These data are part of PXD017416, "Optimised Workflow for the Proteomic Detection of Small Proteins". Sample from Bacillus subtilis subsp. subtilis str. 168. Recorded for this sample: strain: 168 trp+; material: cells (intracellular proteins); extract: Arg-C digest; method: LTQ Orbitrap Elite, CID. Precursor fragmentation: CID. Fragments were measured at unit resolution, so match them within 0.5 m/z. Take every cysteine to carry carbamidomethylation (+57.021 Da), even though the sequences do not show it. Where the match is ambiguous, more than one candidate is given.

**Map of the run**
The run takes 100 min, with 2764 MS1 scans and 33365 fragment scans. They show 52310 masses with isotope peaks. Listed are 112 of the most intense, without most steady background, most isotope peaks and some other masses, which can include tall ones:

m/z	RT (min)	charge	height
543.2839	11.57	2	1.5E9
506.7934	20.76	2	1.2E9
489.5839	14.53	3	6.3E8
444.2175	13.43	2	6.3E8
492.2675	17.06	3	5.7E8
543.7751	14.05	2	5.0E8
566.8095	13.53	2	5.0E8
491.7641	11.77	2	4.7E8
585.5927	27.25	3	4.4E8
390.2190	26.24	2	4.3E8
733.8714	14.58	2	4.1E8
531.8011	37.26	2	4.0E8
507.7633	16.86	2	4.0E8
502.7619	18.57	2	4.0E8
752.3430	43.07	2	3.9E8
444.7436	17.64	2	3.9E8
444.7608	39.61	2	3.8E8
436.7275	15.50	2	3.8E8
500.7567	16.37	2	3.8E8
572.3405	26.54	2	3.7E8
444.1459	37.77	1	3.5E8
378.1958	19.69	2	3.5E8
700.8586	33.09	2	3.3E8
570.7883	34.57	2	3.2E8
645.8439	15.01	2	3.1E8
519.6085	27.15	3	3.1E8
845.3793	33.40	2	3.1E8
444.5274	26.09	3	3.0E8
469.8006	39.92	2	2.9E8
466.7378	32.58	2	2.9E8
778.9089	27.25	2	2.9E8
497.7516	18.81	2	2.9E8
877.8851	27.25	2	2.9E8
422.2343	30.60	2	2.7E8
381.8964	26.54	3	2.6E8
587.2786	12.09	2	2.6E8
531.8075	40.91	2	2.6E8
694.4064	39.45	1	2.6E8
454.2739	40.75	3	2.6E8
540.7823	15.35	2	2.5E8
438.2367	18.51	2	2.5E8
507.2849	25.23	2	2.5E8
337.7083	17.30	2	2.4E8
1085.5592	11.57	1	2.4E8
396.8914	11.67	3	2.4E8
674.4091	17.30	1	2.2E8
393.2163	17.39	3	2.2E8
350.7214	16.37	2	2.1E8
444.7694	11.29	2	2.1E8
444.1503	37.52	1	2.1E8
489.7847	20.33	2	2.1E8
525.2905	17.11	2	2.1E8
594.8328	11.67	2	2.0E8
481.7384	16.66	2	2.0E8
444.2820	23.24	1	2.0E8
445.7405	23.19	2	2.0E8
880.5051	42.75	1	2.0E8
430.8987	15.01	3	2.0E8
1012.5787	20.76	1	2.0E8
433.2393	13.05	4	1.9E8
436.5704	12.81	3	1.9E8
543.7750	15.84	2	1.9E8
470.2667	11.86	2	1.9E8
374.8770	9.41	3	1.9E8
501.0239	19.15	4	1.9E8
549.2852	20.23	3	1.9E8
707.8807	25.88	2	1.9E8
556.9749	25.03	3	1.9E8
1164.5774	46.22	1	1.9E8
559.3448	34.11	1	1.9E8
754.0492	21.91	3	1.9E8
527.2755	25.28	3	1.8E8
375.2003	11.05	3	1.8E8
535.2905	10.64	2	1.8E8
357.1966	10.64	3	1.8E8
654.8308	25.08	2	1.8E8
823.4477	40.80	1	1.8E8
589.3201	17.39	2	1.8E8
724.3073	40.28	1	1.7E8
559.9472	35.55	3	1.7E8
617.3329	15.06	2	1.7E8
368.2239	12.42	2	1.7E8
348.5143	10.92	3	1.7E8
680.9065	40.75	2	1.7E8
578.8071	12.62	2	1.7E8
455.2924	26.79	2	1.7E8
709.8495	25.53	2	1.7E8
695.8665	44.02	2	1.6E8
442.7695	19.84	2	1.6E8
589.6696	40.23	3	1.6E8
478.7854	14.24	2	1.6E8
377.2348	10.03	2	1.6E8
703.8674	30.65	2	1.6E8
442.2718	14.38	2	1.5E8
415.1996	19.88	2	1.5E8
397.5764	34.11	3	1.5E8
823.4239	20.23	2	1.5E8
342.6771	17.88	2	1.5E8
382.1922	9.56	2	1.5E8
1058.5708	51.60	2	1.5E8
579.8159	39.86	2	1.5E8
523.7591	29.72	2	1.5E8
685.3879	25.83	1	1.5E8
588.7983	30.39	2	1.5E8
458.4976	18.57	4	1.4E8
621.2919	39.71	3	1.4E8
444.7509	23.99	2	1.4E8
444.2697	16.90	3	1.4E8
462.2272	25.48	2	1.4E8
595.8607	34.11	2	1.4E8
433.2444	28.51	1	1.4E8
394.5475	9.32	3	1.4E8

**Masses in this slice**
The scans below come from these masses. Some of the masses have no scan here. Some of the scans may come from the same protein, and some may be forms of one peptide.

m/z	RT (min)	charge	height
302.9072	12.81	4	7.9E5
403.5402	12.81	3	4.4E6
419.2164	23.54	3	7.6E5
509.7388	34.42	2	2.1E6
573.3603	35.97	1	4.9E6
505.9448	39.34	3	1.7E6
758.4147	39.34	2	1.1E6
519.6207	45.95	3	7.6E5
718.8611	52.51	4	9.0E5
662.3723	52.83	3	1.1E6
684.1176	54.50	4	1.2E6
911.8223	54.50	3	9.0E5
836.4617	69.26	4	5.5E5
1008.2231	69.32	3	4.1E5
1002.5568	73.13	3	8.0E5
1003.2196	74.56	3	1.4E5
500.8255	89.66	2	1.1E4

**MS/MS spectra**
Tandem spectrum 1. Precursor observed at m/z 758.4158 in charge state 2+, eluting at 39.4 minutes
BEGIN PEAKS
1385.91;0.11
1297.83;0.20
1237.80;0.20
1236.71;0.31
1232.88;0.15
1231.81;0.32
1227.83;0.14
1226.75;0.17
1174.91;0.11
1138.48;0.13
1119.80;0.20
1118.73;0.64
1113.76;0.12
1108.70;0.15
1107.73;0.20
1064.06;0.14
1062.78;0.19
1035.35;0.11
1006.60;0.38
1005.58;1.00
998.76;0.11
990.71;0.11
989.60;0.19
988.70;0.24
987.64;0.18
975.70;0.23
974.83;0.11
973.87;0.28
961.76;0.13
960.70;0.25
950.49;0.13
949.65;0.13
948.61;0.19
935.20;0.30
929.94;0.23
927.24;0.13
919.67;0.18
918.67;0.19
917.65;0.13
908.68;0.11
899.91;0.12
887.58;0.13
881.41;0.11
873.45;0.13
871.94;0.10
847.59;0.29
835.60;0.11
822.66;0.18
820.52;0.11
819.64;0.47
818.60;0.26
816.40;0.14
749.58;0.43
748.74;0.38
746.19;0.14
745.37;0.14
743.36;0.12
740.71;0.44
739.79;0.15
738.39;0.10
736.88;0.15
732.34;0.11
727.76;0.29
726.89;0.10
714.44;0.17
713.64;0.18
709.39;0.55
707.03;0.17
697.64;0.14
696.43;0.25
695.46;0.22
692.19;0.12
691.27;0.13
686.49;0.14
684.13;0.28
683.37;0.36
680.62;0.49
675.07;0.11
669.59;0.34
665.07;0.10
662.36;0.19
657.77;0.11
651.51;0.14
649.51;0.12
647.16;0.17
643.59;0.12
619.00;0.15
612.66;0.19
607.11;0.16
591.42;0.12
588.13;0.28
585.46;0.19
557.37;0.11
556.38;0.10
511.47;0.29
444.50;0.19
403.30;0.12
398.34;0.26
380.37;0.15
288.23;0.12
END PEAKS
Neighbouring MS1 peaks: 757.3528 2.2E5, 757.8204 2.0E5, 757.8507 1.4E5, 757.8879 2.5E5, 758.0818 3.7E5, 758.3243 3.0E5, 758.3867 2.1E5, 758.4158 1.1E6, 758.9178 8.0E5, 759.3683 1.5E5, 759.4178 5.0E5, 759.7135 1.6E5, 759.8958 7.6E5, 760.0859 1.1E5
Matched peaks: y3 +LDR = 403.30; y7 = 847.59; y8 +T = 948.61; y9 +G = 1005.58; y10 +L = 1118.73; y11 +I = 1231.81; y12²⁺ +K = 680.62; b4 = 398.34; b5 +L = 511.47; b7 +GT = 669.59; b10 +SLE = 998.76; b11 +D = 1113.76; b12 +L = 1226.75; y9-H2O = 987.64; b4-H2O = 380.37; precursor-H2O²⁺ = 749.58; y8 iso1 = 949.65; y9 iso1 = 1006.60; y10 iso1 = 1119.80; b12 iso1 = 1227.83; y11 iso1 = 1232.88
Peptide: GVKILGTSLEDLDR
P(correct): 99%
Source protein: Carbamoyl phosphate synthase pyrimidine-specific large chain (pyrAB, P25994)

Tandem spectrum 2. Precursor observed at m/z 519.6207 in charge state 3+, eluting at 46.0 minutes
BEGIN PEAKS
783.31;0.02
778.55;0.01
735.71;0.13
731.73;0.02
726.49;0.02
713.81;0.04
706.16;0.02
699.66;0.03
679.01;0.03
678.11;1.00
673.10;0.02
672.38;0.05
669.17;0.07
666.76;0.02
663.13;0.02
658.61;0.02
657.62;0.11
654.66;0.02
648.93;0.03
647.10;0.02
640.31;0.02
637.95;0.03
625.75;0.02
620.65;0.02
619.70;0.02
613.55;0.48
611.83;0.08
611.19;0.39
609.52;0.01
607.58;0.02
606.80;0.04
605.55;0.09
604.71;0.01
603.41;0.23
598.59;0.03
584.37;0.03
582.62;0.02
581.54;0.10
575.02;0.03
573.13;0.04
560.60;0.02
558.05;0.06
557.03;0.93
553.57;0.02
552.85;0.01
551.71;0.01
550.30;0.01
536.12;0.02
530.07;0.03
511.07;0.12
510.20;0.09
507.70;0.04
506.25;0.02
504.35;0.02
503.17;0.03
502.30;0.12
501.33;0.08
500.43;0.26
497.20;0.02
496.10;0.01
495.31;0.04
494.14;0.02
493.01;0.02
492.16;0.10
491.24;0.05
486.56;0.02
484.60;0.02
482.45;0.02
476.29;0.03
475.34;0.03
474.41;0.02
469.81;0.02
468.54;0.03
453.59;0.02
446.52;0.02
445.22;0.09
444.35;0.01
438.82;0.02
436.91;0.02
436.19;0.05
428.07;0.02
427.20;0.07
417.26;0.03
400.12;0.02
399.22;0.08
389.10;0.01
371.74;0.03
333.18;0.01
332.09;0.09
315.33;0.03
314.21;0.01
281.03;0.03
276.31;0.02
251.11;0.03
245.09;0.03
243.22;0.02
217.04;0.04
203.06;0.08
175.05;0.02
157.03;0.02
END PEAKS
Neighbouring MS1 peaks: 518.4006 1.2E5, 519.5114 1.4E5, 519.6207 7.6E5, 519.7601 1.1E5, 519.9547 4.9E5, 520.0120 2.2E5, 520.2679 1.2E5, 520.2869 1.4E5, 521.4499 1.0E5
Matched peaks: y8²⁺ = 500.43; y9²⁺ +L = 557.03; y10²⁺ +I = 613.55; y11²⁺ +E = 678.11; y12²⁺ +D = 735.71; b2 +SD = 203.06; b3 +E = 332.09; b4 +I = 445.22; y3-NH3 or b7-H2O²⁺ = 399.22
Peptide: SDEILQELVNLKR
P(correct): 99%
Source protein: Flagellar basal-body rod protein FlgG (flgG, P23446)

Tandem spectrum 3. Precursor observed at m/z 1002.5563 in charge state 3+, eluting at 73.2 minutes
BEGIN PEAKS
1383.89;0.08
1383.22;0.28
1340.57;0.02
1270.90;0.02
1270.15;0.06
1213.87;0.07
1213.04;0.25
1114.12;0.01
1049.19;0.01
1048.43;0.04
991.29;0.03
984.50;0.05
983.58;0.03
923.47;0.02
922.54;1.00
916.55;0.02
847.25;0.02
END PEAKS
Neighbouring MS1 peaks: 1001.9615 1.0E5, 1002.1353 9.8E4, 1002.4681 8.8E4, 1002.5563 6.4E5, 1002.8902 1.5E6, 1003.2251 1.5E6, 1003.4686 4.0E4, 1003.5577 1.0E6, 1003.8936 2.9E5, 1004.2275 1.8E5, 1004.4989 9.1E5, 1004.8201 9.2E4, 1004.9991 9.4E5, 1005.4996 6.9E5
Matched peaks: y18²⁺ = 983.58; y19²⁺ +E = 1048.43; y22²⁺ +PTM = 1213.04; y25²⁺ +PEN = 1383.22; y25³⁺ = 922.54; y13-H2O = 1383.89
Peptide: LQPENPTMEPIILQNVSILGKVIGVFR
P(correct): 60%
Source protein: LexA repressor (lexA, P31080), if the peptide is right

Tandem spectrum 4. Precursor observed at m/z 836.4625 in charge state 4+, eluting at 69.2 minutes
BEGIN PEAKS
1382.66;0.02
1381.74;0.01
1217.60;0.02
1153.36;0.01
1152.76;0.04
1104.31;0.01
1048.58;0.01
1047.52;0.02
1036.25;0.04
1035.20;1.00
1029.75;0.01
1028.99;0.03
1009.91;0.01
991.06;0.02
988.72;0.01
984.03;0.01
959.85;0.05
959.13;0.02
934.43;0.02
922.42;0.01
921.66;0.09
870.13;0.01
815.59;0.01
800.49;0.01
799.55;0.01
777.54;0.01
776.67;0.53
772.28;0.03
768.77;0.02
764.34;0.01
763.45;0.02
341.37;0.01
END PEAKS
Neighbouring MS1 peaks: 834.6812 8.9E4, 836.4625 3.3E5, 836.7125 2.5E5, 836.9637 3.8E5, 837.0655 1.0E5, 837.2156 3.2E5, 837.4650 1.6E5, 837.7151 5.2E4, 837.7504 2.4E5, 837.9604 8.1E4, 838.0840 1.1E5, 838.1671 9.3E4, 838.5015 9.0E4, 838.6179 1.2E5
Matched peaks: y17²⁺ = 934.43; y21³⁺ = 768.77; y25³⁺ = 921.66
Peptide: LQPENPTMEPIILQNVSILGKVIGVFRTVH
P(correct): 90%
Source protein: LexA repressor (lexA, P31080)

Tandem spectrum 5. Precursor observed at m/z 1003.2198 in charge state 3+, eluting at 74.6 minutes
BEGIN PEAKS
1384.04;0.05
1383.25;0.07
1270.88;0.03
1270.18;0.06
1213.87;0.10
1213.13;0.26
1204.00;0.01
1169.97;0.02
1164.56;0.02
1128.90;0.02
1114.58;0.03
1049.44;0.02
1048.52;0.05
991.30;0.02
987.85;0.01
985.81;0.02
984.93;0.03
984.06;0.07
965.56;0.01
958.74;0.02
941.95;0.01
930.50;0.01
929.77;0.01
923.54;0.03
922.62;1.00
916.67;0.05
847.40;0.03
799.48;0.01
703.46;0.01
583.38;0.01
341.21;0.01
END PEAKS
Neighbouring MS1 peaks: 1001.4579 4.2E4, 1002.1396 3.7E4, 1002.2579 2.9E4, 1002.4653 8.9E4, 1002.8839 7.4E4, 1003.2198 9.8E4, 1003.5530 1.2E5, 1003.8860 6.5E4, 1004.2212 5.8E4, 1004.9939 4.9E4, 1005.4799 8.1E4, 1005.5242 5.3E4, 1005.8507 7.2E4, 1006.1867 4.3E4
Matched peaks: y18²⁺ = 984.06; y19²⁺ +E = 1048.52; y20²⁺ +M = 1114.58; y21²⁺ +T = 1164.56; y22²⁺ +P = 1213.13; y23²⁺ +N = 1270.18; y23³⁺ = 847.40; y25²⁺ +PE = 1383.25; y25³⁺ = 922.62
Peptide: LQPENPTMEPIILQN(+0.98)VSILGKVIGVFR selected as M+1
P(correct): 35%
Next best: LQ(+0.98)PENPTMEPIILQ(+0.98)NVSILGKVIGVFR 20%; LQ(+0.98)PENPTMEPIILQN(+0.98)VSILGKVIGVFR 20%; LQPEN(+0.98)PTMEPIILQ(+0.98)NVSILGKVIGVFR 5%
Source protein: LexA repressor (lexA, P31080)

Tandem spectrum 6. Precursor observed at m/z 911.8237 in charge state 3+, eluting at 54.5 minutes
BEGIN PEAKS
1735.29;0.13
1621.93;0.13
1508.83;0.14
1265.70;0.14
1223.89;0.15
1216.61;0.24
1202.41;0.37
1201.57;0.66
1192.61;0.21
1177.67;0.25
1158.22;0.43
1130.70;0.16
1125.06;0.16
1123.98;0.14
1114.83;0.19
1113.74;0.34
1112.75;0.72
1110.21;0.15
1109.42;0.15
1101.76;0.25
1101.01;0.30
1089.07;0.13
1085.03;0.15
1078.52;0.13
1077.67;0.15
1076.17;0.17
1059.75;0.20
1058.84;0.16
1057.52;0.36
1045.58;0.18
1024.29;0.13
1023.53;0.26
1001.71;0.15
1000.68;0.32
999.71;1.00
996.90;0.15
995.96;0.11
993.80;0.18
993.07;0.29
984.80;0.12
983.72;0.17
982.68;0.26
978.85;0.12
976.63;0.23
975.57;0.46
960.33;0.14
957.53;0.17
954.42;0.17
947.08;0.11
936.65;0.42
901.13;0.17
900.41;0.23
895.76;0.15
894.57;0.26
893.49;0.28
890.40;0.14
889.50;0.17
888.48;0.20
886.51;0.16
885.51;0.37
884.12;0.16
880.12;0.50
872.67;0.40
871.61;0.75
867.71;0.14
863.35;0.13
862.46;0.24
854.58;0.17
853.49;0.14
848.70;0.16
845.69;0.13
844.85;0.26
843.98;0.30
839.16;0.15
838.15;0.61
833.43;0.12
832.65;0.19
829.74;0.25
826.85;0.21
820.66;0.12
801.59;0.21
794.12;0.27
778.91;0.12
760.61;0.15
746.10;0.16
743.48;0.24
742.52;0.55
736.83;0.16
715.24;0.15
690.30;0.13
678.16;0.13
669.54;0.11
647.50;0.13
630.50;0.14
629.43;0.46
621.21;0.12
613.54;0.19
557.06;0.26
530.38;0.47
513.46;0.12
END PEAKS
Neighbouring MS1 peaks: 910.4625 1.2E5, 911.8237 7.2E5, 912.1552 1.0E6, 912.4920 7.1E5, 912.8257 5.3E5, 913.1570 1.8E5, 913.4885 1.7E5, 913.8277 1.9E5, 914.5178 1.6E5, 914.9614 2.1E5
Compared with scan 2, the neutral mass is about 1176.61 Da heavier. Shared peaks include that scan's y9²⁺, y10²⁺ and y11²⁺. Shifted by that mass: that scan's b3 to 1508.83 (b14 here), b4 to 1621.93 (b15 here).
Matched peaks: y4 = 530.38; y5 +V = 629.43; y6 +L = 742.52; y7 +E = 871.61; y8 +Q = 999.71; y9 +L = 1112.75; y9²⁺ = 557.06; y10²⁺ +I = 613.54; y11²⁺ +E = 678.16; y13²⁺ +SD = 778.91; y14²⁺ +T = 829.74; y15²⁺ +T = 880.12; y16²⁺ +I = 936.65; y17²⁺ +I = 993.07; y18²⁺ +K = 1057.52; y19²⁺ +S = 1101.01; y21²⁺ +SN = 1201.57; y22³⁺ +Q = 843.98; b6 = 621.21; b8 +KI = 862.46; b9 +I = 975.57; b11 +TT = 1177.67; b13²⁺ +SD = 690.30; b14 +E = 1508.83; b15 +I = 1621.93; y7-NH3 = 854.58; b9-H2O = 957.53; b14-H2O²⁺ = 746.10; y5 iso1 = 630.50; y6 iso1 = 743.48; b8 iso1 = 863.35; y7 iso1 = 872.67; b9 iso1 = 976.63; y8 iso1 = 1000.68; y9 iso1 = 1113.74
Peptide: GFQSNSKIITTSDEILQELVNLKR
P(correct): 99%
Source protein: Flagellar basal-body rod protein FlgG (flgG, P23446)

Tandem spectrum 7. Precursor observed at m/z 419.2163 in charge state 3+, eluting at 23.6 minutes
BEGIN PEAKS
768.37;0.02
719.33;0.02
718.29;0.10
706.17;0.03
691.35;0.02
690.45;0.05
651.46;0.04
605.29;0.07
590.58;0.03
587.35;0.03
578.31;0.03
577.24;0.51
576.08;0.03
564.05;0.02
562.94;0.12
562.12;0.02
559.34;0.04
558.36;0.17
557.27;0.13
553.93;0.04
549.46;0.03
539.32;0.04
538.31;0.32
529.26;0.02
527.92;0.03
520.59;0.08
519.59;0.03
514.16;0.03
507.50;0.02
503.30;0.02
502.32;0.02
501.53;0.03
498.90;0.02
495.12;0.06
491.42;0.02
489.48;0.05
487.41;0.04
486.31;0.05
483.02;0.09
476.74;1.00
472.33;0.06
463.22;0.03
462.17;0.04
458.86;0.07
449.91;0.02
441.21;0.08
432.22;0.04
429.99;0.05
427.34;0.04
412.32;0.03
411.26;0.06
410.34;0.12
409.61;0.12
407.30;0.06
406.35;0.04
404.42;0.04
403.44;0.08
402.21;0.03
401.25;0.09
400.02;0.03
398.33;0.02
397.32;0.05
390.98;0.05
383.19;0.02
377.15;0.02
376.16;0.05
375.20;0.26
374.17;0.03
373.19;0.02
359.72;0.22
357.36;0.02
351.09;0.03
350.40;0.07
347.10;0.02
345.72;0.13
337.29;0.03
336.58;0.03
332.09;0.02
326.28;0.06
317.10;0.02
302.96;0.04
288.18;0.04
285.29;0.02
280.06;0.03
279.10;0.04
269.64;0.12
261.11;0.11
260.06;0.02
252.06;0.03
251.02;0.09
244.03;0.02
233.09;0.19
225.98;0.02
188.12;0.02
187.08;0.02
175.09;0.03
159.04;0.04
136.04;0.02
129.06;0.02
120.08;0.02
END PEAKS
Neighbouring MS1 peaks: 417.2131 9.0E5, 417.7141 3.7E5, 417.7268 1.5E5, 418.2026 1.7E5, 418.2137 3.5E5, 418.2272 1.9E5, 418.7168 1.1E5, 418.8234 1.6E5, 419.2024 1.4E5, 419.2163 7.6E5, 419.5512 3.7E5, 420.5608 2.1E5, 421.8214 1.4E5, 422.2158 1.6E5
Matched peaks: y1 +R = 175.09; y2 +L = 288.18; y3 +S = 375.20; y4 +Y = 538.31; y4²⁺ = 269.64; y5 +L = 651.46; y9²⁺ = 562.94; b2 +MK = 260.06; b5 +ESE = 605.29; b6 +L = 718.29; b6²⁺ = 359.72; imm(Y) = 136.04; y3 iso1 = 376.16; y4 iso1 = 539.32; b6 iso1 = 719.33
Peptide: MKESELYSLR
P(correct): 99%
Source protein: Carbamoyl phosphate synthase pyrimidine-specific large chain (pyrAB, P25994)

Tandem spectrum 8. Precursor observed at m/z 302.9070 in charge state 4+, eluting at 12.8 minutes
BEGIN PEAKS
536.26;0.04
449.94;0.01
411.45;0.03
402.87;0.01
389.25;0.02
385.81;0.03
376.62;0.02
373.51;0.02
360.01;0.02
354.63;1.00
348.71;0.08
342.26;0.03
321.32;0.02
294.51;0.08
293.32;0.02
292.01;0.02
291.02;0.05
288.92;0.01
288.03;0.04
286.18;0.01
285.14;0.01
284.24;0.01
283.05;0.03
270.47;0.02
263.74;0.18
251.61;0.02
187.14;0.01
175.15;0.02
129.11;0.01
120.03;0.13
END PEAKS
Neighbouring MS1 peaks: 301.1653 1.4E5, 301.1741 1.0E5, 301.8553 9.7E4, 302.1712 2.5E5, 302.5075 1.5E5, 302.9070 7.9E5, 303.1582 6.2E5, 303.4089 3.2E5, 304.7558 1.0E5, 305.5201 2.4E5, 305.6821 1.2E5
Matched peaks: y1 +R = 175.15; y2 +I = 288.03; y4²⁺ +TH = 263.74; y6²⁺ +ED = 385.81; y8³⁺ +YK = 354.63; b5²⁺ = 342.26; y8-H2O³⁺ = 348.71; a2 = 283.05; imm(F) = 120.03
Peptide: FYKEDTHIR
P(correct): 99%
Source protein: LexA repressor (lexA, P31080)

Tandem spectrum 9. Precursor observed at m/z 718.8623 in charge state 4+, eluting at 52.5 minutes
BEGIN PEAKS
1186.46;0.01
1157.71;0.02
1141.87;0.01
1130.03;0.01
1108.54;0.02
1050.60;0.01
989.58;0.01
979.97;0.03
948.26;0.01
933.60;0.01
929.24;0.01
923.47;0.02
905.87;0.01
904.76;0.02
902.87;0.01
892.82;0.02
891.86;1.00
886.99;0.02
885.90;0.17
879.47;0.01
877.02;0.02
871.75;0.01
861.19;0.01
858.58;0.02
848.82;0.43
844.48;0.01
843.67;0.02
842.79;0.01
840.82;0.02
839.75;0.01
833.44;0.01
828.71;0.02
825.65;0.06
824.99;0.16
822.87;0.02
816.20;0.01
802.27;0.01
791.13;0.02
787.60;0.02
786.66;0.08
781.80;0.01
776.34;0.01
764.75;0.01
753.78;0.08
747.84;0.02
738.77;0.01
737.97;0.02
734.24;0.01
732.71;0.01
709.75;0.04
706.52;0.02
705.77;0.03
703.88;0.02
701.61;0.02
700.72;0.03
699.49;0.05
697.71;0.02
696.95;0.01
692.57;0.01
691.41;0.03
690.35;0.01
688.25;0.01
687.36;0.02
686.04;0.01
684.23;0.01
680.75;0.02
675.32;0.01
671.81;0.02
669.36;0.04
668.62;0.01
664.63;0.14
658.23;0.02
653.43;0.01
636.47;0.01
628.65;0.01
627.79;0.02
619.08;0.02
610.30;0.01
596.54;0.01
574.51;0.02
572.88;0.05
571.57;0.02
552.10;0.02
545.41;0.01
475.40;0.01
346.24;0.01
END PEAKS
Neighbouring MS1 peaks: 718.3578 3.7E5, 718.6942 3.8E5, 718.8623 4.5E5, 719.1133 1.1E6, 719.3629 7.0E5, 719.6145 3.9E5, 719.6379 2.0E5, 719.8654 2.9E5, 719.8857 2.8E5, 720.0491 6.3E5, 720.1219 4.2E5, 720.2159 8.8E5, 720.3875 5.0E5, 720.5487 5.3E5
Matched peaks: y5 = 658.23; y13²⁺ = 737.97; y15²⁺ +LK = 858.58; y15³⁺ = 572.88; y20³⁺ = 786.66; y21³⁺ +D = 824.99; y22³⁺ +A = 848.82; y23³⁺ +E = 891.86; b16²⁺ = 885.90; b16-H2O²⁺ = 877.02
Peptide: SLEADVYHLELKDAADISDELLEKR
P(correct): 99%
Source protein: Carbamoyl phosphate synthase pyrimidine-specific large chain (pyrAB, P25994)

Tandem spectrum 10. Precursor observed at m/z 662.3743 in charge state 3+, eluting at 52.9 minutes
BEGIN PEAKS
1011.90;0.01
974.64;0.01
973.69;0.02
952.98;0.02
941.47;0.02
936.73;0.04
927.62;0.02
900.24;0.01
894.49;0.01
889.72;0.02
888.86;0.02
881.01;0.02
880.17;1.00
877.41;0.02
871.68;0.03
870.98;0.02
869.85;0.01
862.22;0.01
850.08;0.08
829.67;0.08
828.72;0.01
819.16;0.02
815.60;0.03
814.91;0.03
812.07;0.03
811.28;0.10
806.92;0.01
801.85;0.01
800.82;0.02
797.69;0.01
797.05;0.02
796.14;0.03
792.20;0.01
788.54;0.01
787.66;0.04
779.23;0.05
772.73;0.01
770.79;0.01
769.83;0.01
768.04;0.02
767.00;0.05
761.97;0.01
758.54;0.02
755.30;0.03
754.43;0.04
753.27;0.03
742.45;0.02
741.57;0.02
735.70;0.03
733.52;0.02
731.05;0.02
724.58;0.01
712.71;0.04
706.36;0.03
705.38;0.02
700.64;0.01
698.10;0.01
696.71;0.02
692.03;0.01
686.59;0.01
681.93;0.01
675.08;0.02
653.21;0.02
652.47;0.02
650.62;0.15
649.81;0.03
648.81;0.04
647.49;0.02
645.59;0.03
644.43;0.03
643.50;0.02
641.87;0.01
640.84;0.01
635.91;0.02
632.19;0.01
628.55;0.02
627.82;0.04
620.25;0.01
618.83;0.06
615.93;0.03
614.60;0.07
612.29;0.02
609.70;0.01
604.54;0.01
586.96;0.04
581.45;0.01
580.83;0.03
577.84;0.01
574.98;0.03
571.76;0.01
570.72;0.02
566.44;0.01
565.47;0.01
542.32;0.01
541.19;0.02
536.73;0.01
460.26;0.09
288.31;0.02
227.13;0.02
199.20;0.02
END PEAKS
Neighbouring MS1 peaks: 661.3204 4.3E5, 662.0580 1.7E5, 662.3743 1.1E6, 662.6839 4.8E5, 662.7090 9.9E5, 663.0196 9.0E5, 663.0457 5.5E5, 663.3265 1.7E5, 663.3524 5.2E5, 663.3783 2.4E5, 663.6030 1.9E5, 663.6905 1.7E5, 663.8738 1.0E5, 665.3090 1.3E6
Relative to scan 6, the neutral mass is about 748.35 Da lighter. The peaks in common include that scan's y13²⁺, y14²⁺, y15²⁺ and y16²⁺.
Matched peaks: y12²⁺ = 735.70; y13²⁺ +S = 779.23; y14²⁺ +T = 829.67; y15²⁺ +T = 880.17; y16²⁺ +I = 936.73
Peptide: IITTSDEILQELVNLKR
P(correct): 80%
Source protein: Flagellar basal-body rod protein FlgG (flgG, P23446), if the peptide is right

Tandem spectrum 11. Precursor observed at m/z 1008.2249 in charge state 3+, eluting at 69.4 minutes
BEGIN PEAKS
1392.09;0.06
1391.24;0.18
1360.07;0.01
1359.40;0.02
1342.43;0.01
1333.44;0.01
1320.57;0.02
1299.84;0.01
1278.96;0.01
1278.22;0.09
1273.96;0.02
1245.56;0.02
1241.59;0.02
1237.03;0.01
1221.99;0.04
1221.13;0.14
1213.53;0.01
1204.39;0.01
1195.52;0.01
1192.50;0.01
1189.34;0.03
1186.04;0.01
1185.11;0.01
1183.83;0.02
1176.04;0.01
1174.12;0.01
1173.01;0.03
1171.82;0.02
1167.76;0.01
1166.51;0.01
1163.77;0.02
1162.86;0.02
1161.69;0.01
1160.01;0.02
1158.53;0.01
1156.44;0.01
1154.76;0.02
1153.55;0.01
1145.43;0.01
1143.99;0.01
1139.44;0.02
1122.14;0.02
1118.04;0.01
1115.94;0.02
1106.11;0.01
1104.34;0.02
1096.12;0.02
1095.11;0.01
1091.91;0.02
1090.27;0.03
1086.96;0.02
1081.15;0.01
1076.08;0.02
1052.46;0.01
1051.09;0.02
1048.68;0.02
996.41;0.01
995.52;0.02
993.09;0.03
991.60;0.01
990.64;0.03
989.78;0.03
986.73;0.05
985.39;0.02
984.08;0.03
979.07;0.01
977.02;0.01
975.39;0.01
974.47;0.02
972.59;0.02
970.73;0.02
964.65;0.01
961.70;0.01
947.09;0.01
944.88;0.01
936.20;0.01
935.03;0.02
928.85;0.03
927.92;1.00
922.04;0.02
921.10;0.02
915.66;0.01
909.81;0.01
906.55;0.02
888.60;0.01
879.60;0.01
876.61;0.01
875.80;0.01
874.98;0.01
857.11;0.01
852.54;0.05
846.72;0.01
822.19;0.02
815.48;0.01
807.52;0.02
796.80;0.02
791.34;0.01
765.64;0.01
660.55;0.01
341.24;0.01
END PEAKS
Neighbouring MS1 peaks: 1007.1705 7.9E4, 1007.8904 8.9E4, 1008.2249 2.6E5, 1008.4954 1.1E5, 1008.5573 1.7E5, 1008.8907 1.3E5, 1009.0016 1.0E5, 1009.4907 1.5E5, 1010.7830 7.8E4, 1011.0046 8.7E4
Matched peaks: y18²⁺ = 984.08; y19²⁺ +E = 1048.68; y21²⁺ +TM(+15.99) = 1173.01; y22²⁺ +P = 1221.13; y23²⁺ +N = 1278.22; y23³⁺ = 852.54; y25²⁺ +PE = 1391.24; y25³⁺ = 927.92; y11-NH3 = 1171.82
Peptide: LQPENPTM(+15.99)EPIILQ(+0.98)NVSILGKVIGVFR
P(correct): 45%
Next best: LQPENPTM(+15.99)EPIILQN(+0.98)VSILGKVIGVFR 40%
The doubt is over which residue is modified.
Source protein: LexA repressor (lexA, P31080)

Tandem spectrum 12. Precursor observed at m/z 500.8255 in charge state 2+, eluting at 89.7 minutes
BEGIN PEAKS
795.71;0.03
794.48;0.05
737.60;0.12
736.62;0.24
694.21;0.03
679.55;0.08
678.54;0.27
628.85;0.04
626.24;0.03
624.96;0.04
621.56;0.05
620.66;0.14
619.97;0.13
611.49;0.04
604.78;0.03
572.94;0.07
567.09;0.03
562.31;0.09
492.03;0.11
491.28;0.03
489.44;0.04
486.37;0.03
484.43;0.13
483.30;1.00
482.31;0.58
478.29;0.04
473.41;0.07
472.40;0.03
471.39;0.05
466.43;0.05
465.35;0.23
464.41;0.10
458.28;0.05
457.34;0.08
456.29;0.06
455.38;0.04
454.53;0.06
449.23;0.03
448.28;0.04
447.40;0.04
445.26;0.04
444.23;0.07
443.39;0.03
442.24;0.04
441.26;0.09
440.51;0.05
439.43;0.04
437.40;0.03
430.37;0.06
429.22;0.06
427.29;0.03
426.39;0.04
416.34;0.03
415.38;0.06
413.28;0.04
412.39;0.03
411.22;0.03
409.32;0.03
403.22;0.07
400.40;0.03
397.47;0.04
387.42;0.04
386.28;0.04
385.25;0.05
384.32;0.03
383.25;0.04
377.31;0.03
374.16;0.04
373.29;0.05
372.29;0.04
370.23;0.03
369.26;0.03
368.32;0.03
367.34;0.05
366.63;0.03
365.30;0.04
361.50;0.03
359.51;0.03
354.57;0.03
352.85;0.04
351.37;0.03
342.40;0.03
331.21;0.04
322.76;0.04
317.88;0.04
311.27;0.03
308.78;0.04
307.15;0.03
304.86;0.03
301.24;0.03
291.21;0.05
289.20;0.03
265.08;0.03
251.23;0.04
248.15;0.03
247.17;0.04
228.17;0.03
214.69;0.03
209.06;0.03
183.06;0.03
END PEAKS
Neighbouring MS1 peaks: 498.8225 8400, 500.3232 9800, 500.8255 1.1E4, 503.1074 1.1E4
Matched peaks: none
Peptide: unassigned

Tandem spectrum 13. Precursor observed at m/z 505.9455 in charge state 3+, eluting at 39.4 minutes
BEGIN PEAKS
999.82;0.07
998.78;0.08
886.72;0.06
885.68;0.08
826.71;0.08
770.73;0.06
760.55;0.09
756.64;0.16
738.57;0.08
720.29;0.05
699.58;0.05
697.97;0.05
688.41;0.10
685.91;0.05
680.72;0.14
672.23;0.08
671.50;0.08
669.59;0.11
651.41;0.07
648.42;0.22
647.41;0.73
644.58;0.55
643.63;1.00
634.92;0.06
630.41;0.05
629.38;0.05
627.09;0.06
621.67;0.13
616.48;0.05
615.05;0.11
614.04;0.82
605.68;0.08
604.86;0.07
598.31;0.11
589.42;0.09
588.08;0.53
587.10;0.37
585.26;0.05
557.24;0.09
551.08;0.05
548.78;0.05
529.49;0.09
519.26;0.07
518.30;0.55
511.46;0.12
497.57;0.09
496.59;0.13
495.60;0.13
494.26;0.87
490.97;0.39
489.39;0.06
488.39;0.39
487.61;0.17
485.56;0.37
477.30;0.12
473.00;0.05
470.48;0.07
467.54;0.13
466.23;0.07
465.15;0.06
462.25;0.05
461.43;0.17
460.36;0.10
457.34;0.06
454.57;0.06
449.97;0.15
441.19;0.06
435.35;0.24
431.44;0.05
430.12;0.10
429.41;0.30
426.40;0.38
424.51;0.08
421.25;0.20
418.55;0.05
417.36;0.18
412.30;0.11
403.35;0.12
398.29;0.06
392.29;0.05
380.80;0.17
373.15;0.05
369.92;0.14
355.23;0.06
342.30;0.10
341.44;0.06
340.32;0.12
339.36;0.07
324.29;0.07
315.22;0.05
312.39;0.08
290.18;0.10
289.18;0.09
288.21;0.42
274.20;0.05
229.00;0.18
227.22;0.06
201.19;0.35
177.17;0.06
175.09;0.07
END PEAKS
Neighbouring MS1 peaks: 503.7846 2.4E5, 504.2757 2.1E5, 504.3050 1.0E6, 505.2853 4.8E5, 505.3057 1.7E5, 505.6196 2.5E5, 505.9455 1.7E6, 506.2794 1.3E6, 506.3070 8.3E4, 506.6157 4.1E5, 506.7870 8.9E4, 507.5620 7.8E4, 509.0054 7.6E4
The same neutral mass as scan 1, in a different charge state and at about the same time. The peaks in common include scan 1's b4, b5, b7, b10, y3 and y12²⁺.
Matched peaks: y1 +R = 175.09; y2 +D = 290.18; y3 +L = 403.35; y4 +D = 518.30; y5 +E = 647.41; y6 +L = 760.55; y6²⁺ = 380.80; y7²⁺ +S = 424.51; y11²⁺ = 616.48; y12²⁺ +K = 680.72; b4 = 398.29; b5 +L = 511.46; b7 +GT = 669.59; b8 +S = 756.64; b9²⁺ +L = 435.35; b10 +E = 998.78; b12²⁺ +DL = 614.04; y5-H2O = 629.38; b8-H2O = 738.57; b8-H2O²⁺ = 369.92; b9-H2O²⁺ = 426.40; b10-H2O²⁺ = 490.97; b13²⁺ or y12-H2O²⁺ = 671.50; y4 iso1 = 519.26; y5 iso1 = 648.42
Peptide: GVKILGTSLEDLDR
P(correct): 99%
Source protein: Carbamoyl phosphate synthase pyrimidine-specific large chain (pyrAB, P25994)

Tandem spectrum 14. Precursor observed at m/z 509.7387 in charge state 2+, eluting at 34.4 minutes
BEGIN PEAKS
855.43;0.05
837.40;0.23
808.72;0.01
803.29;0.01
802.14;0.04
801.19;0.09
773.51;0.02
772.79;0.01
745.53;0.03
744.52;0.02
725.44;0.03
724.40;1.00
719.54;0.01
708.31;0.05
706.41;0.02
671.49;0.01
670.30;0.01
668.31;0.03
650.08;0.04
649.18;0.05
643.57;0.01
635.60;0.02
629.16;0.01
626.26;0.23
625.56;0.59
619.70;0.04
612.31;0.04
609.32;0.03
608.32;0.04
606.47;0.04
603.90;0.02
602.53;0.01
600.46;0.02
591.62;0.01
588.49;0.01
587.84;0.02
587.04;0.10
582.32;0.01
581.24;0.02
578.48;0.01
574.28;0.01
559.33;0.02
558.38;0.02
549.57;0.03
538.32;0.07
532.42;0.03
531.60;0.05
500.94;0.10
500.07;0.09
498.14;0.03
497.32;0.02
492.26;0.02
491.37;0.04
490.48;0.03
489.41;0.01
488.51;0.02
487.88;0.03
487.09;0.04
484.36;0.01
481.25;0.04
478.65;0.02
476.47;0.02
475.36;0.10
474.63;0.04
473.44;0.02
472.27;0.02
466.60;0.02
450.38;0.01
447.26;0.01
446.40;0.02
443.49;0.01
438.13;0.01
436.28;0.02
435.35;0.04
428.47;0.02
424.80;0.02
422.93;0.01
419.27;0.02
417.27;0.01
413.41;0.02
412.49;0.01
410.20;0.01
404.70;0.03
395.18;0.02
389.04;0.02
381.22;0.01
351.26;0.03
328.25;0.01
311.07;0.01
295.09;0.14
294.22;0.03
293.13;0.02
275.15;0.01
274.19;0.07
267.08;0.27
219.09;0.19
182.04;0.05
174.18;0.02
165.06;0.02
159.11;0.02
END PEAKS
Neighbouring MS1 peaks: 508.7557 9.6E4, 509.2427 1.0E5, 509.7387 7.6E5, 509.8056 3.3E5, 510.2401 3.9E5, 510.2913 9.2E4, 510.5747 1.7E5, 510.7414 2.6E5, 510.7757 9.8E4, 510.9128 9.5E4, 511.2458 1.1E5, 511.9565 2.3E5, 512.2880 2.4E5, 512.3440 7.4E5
Matched peaks: y1 +Y = 182.04; y4 +KVE = 538.32; y5 +W = 724.40; y6 +M = 855.43; b2 +YM = 295.09; b3 +W = 481.25; b4 +K = 609.32; b5 +V = 708.31; b6 +E = 837.40; y2-H2O = 293.13; y5-H2O = 706.41; a2 = 267.08; precursor-H2O²⁺ = 500.94; y5 iso1 = 725.44
Peptide: YMWKVEY
P(correct): 99%
Source protein: Fructosamine deglycase FrlB (frlB, O32157)

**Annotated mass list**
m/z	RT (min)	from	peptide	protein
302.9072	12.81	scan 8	FYKEDTHIR	lexA
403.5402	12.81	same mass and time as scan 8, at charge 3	FYKEDTHIR	lexA
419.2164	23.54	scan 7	MKESELYSLR	pyrAB
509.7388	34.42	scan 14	YMWKVEY	frlB
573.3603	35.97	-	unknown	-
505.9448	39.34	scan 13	GVKILGTSLEDLDR	pyrAB
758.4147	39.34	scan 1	GVKILGTSLEDLDR	pyrAB
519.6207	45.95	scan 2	SDEILQELVNLKR	flgG
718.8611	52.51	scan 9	SLEADVYHLELKDAADISDELLEKR	pyrAB
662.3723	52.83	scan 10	IITTSDEILQELVNLKR (uncertain)	flgG, if the peptide is right
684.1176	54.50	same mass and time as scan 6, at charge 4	GFQSNSKIITTSDEILQELVNLKR	flgG
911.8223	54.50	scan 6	GFQSNSKIITTSDEILQELVNLKR	flgG
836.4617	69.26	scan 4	LQPENPTMEPIILQNVSILGKVIGVFRTVH	lexA
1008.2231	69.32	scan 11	LQPENPTM(+15.99)EPIILQ(+0.98)NVSILGKVIGVFR (site uncertain)	lexA
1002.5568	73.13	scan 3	LQPENPTMEPIILQNVSILGKVIGVFR (uncertain)	lexA, if the peptide is right
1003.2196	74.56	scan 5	LQPENPTMEPIILQN(+0.98)VSILGKVIGVFR selected as M+1 (modification uncertain)	lexA
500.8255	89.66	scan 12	unknown	-

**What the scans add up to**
- Scans 1, 7, 9 and 13: 3 peptides of Carbamoyl phosphate synthase pyrimidine-specific large chain (pyrAB, P25994). These scans cover residues 399-423, 501-510 and 650-663 of its 1071 residues.
- Scans 2 and 6: 2 peptides of Flagellar basal-body rod protein FlgG (flgG, P23446). These scans cover residues 241-264 of its 264 residues. Scan 10 may belong here too.
- Scans 4, 5, 8 and 11: 3 peptides of LexA repressor (lexA, P31080). These scans cover residues 167-205 of its 205 residues. Scan 3 may belong here too.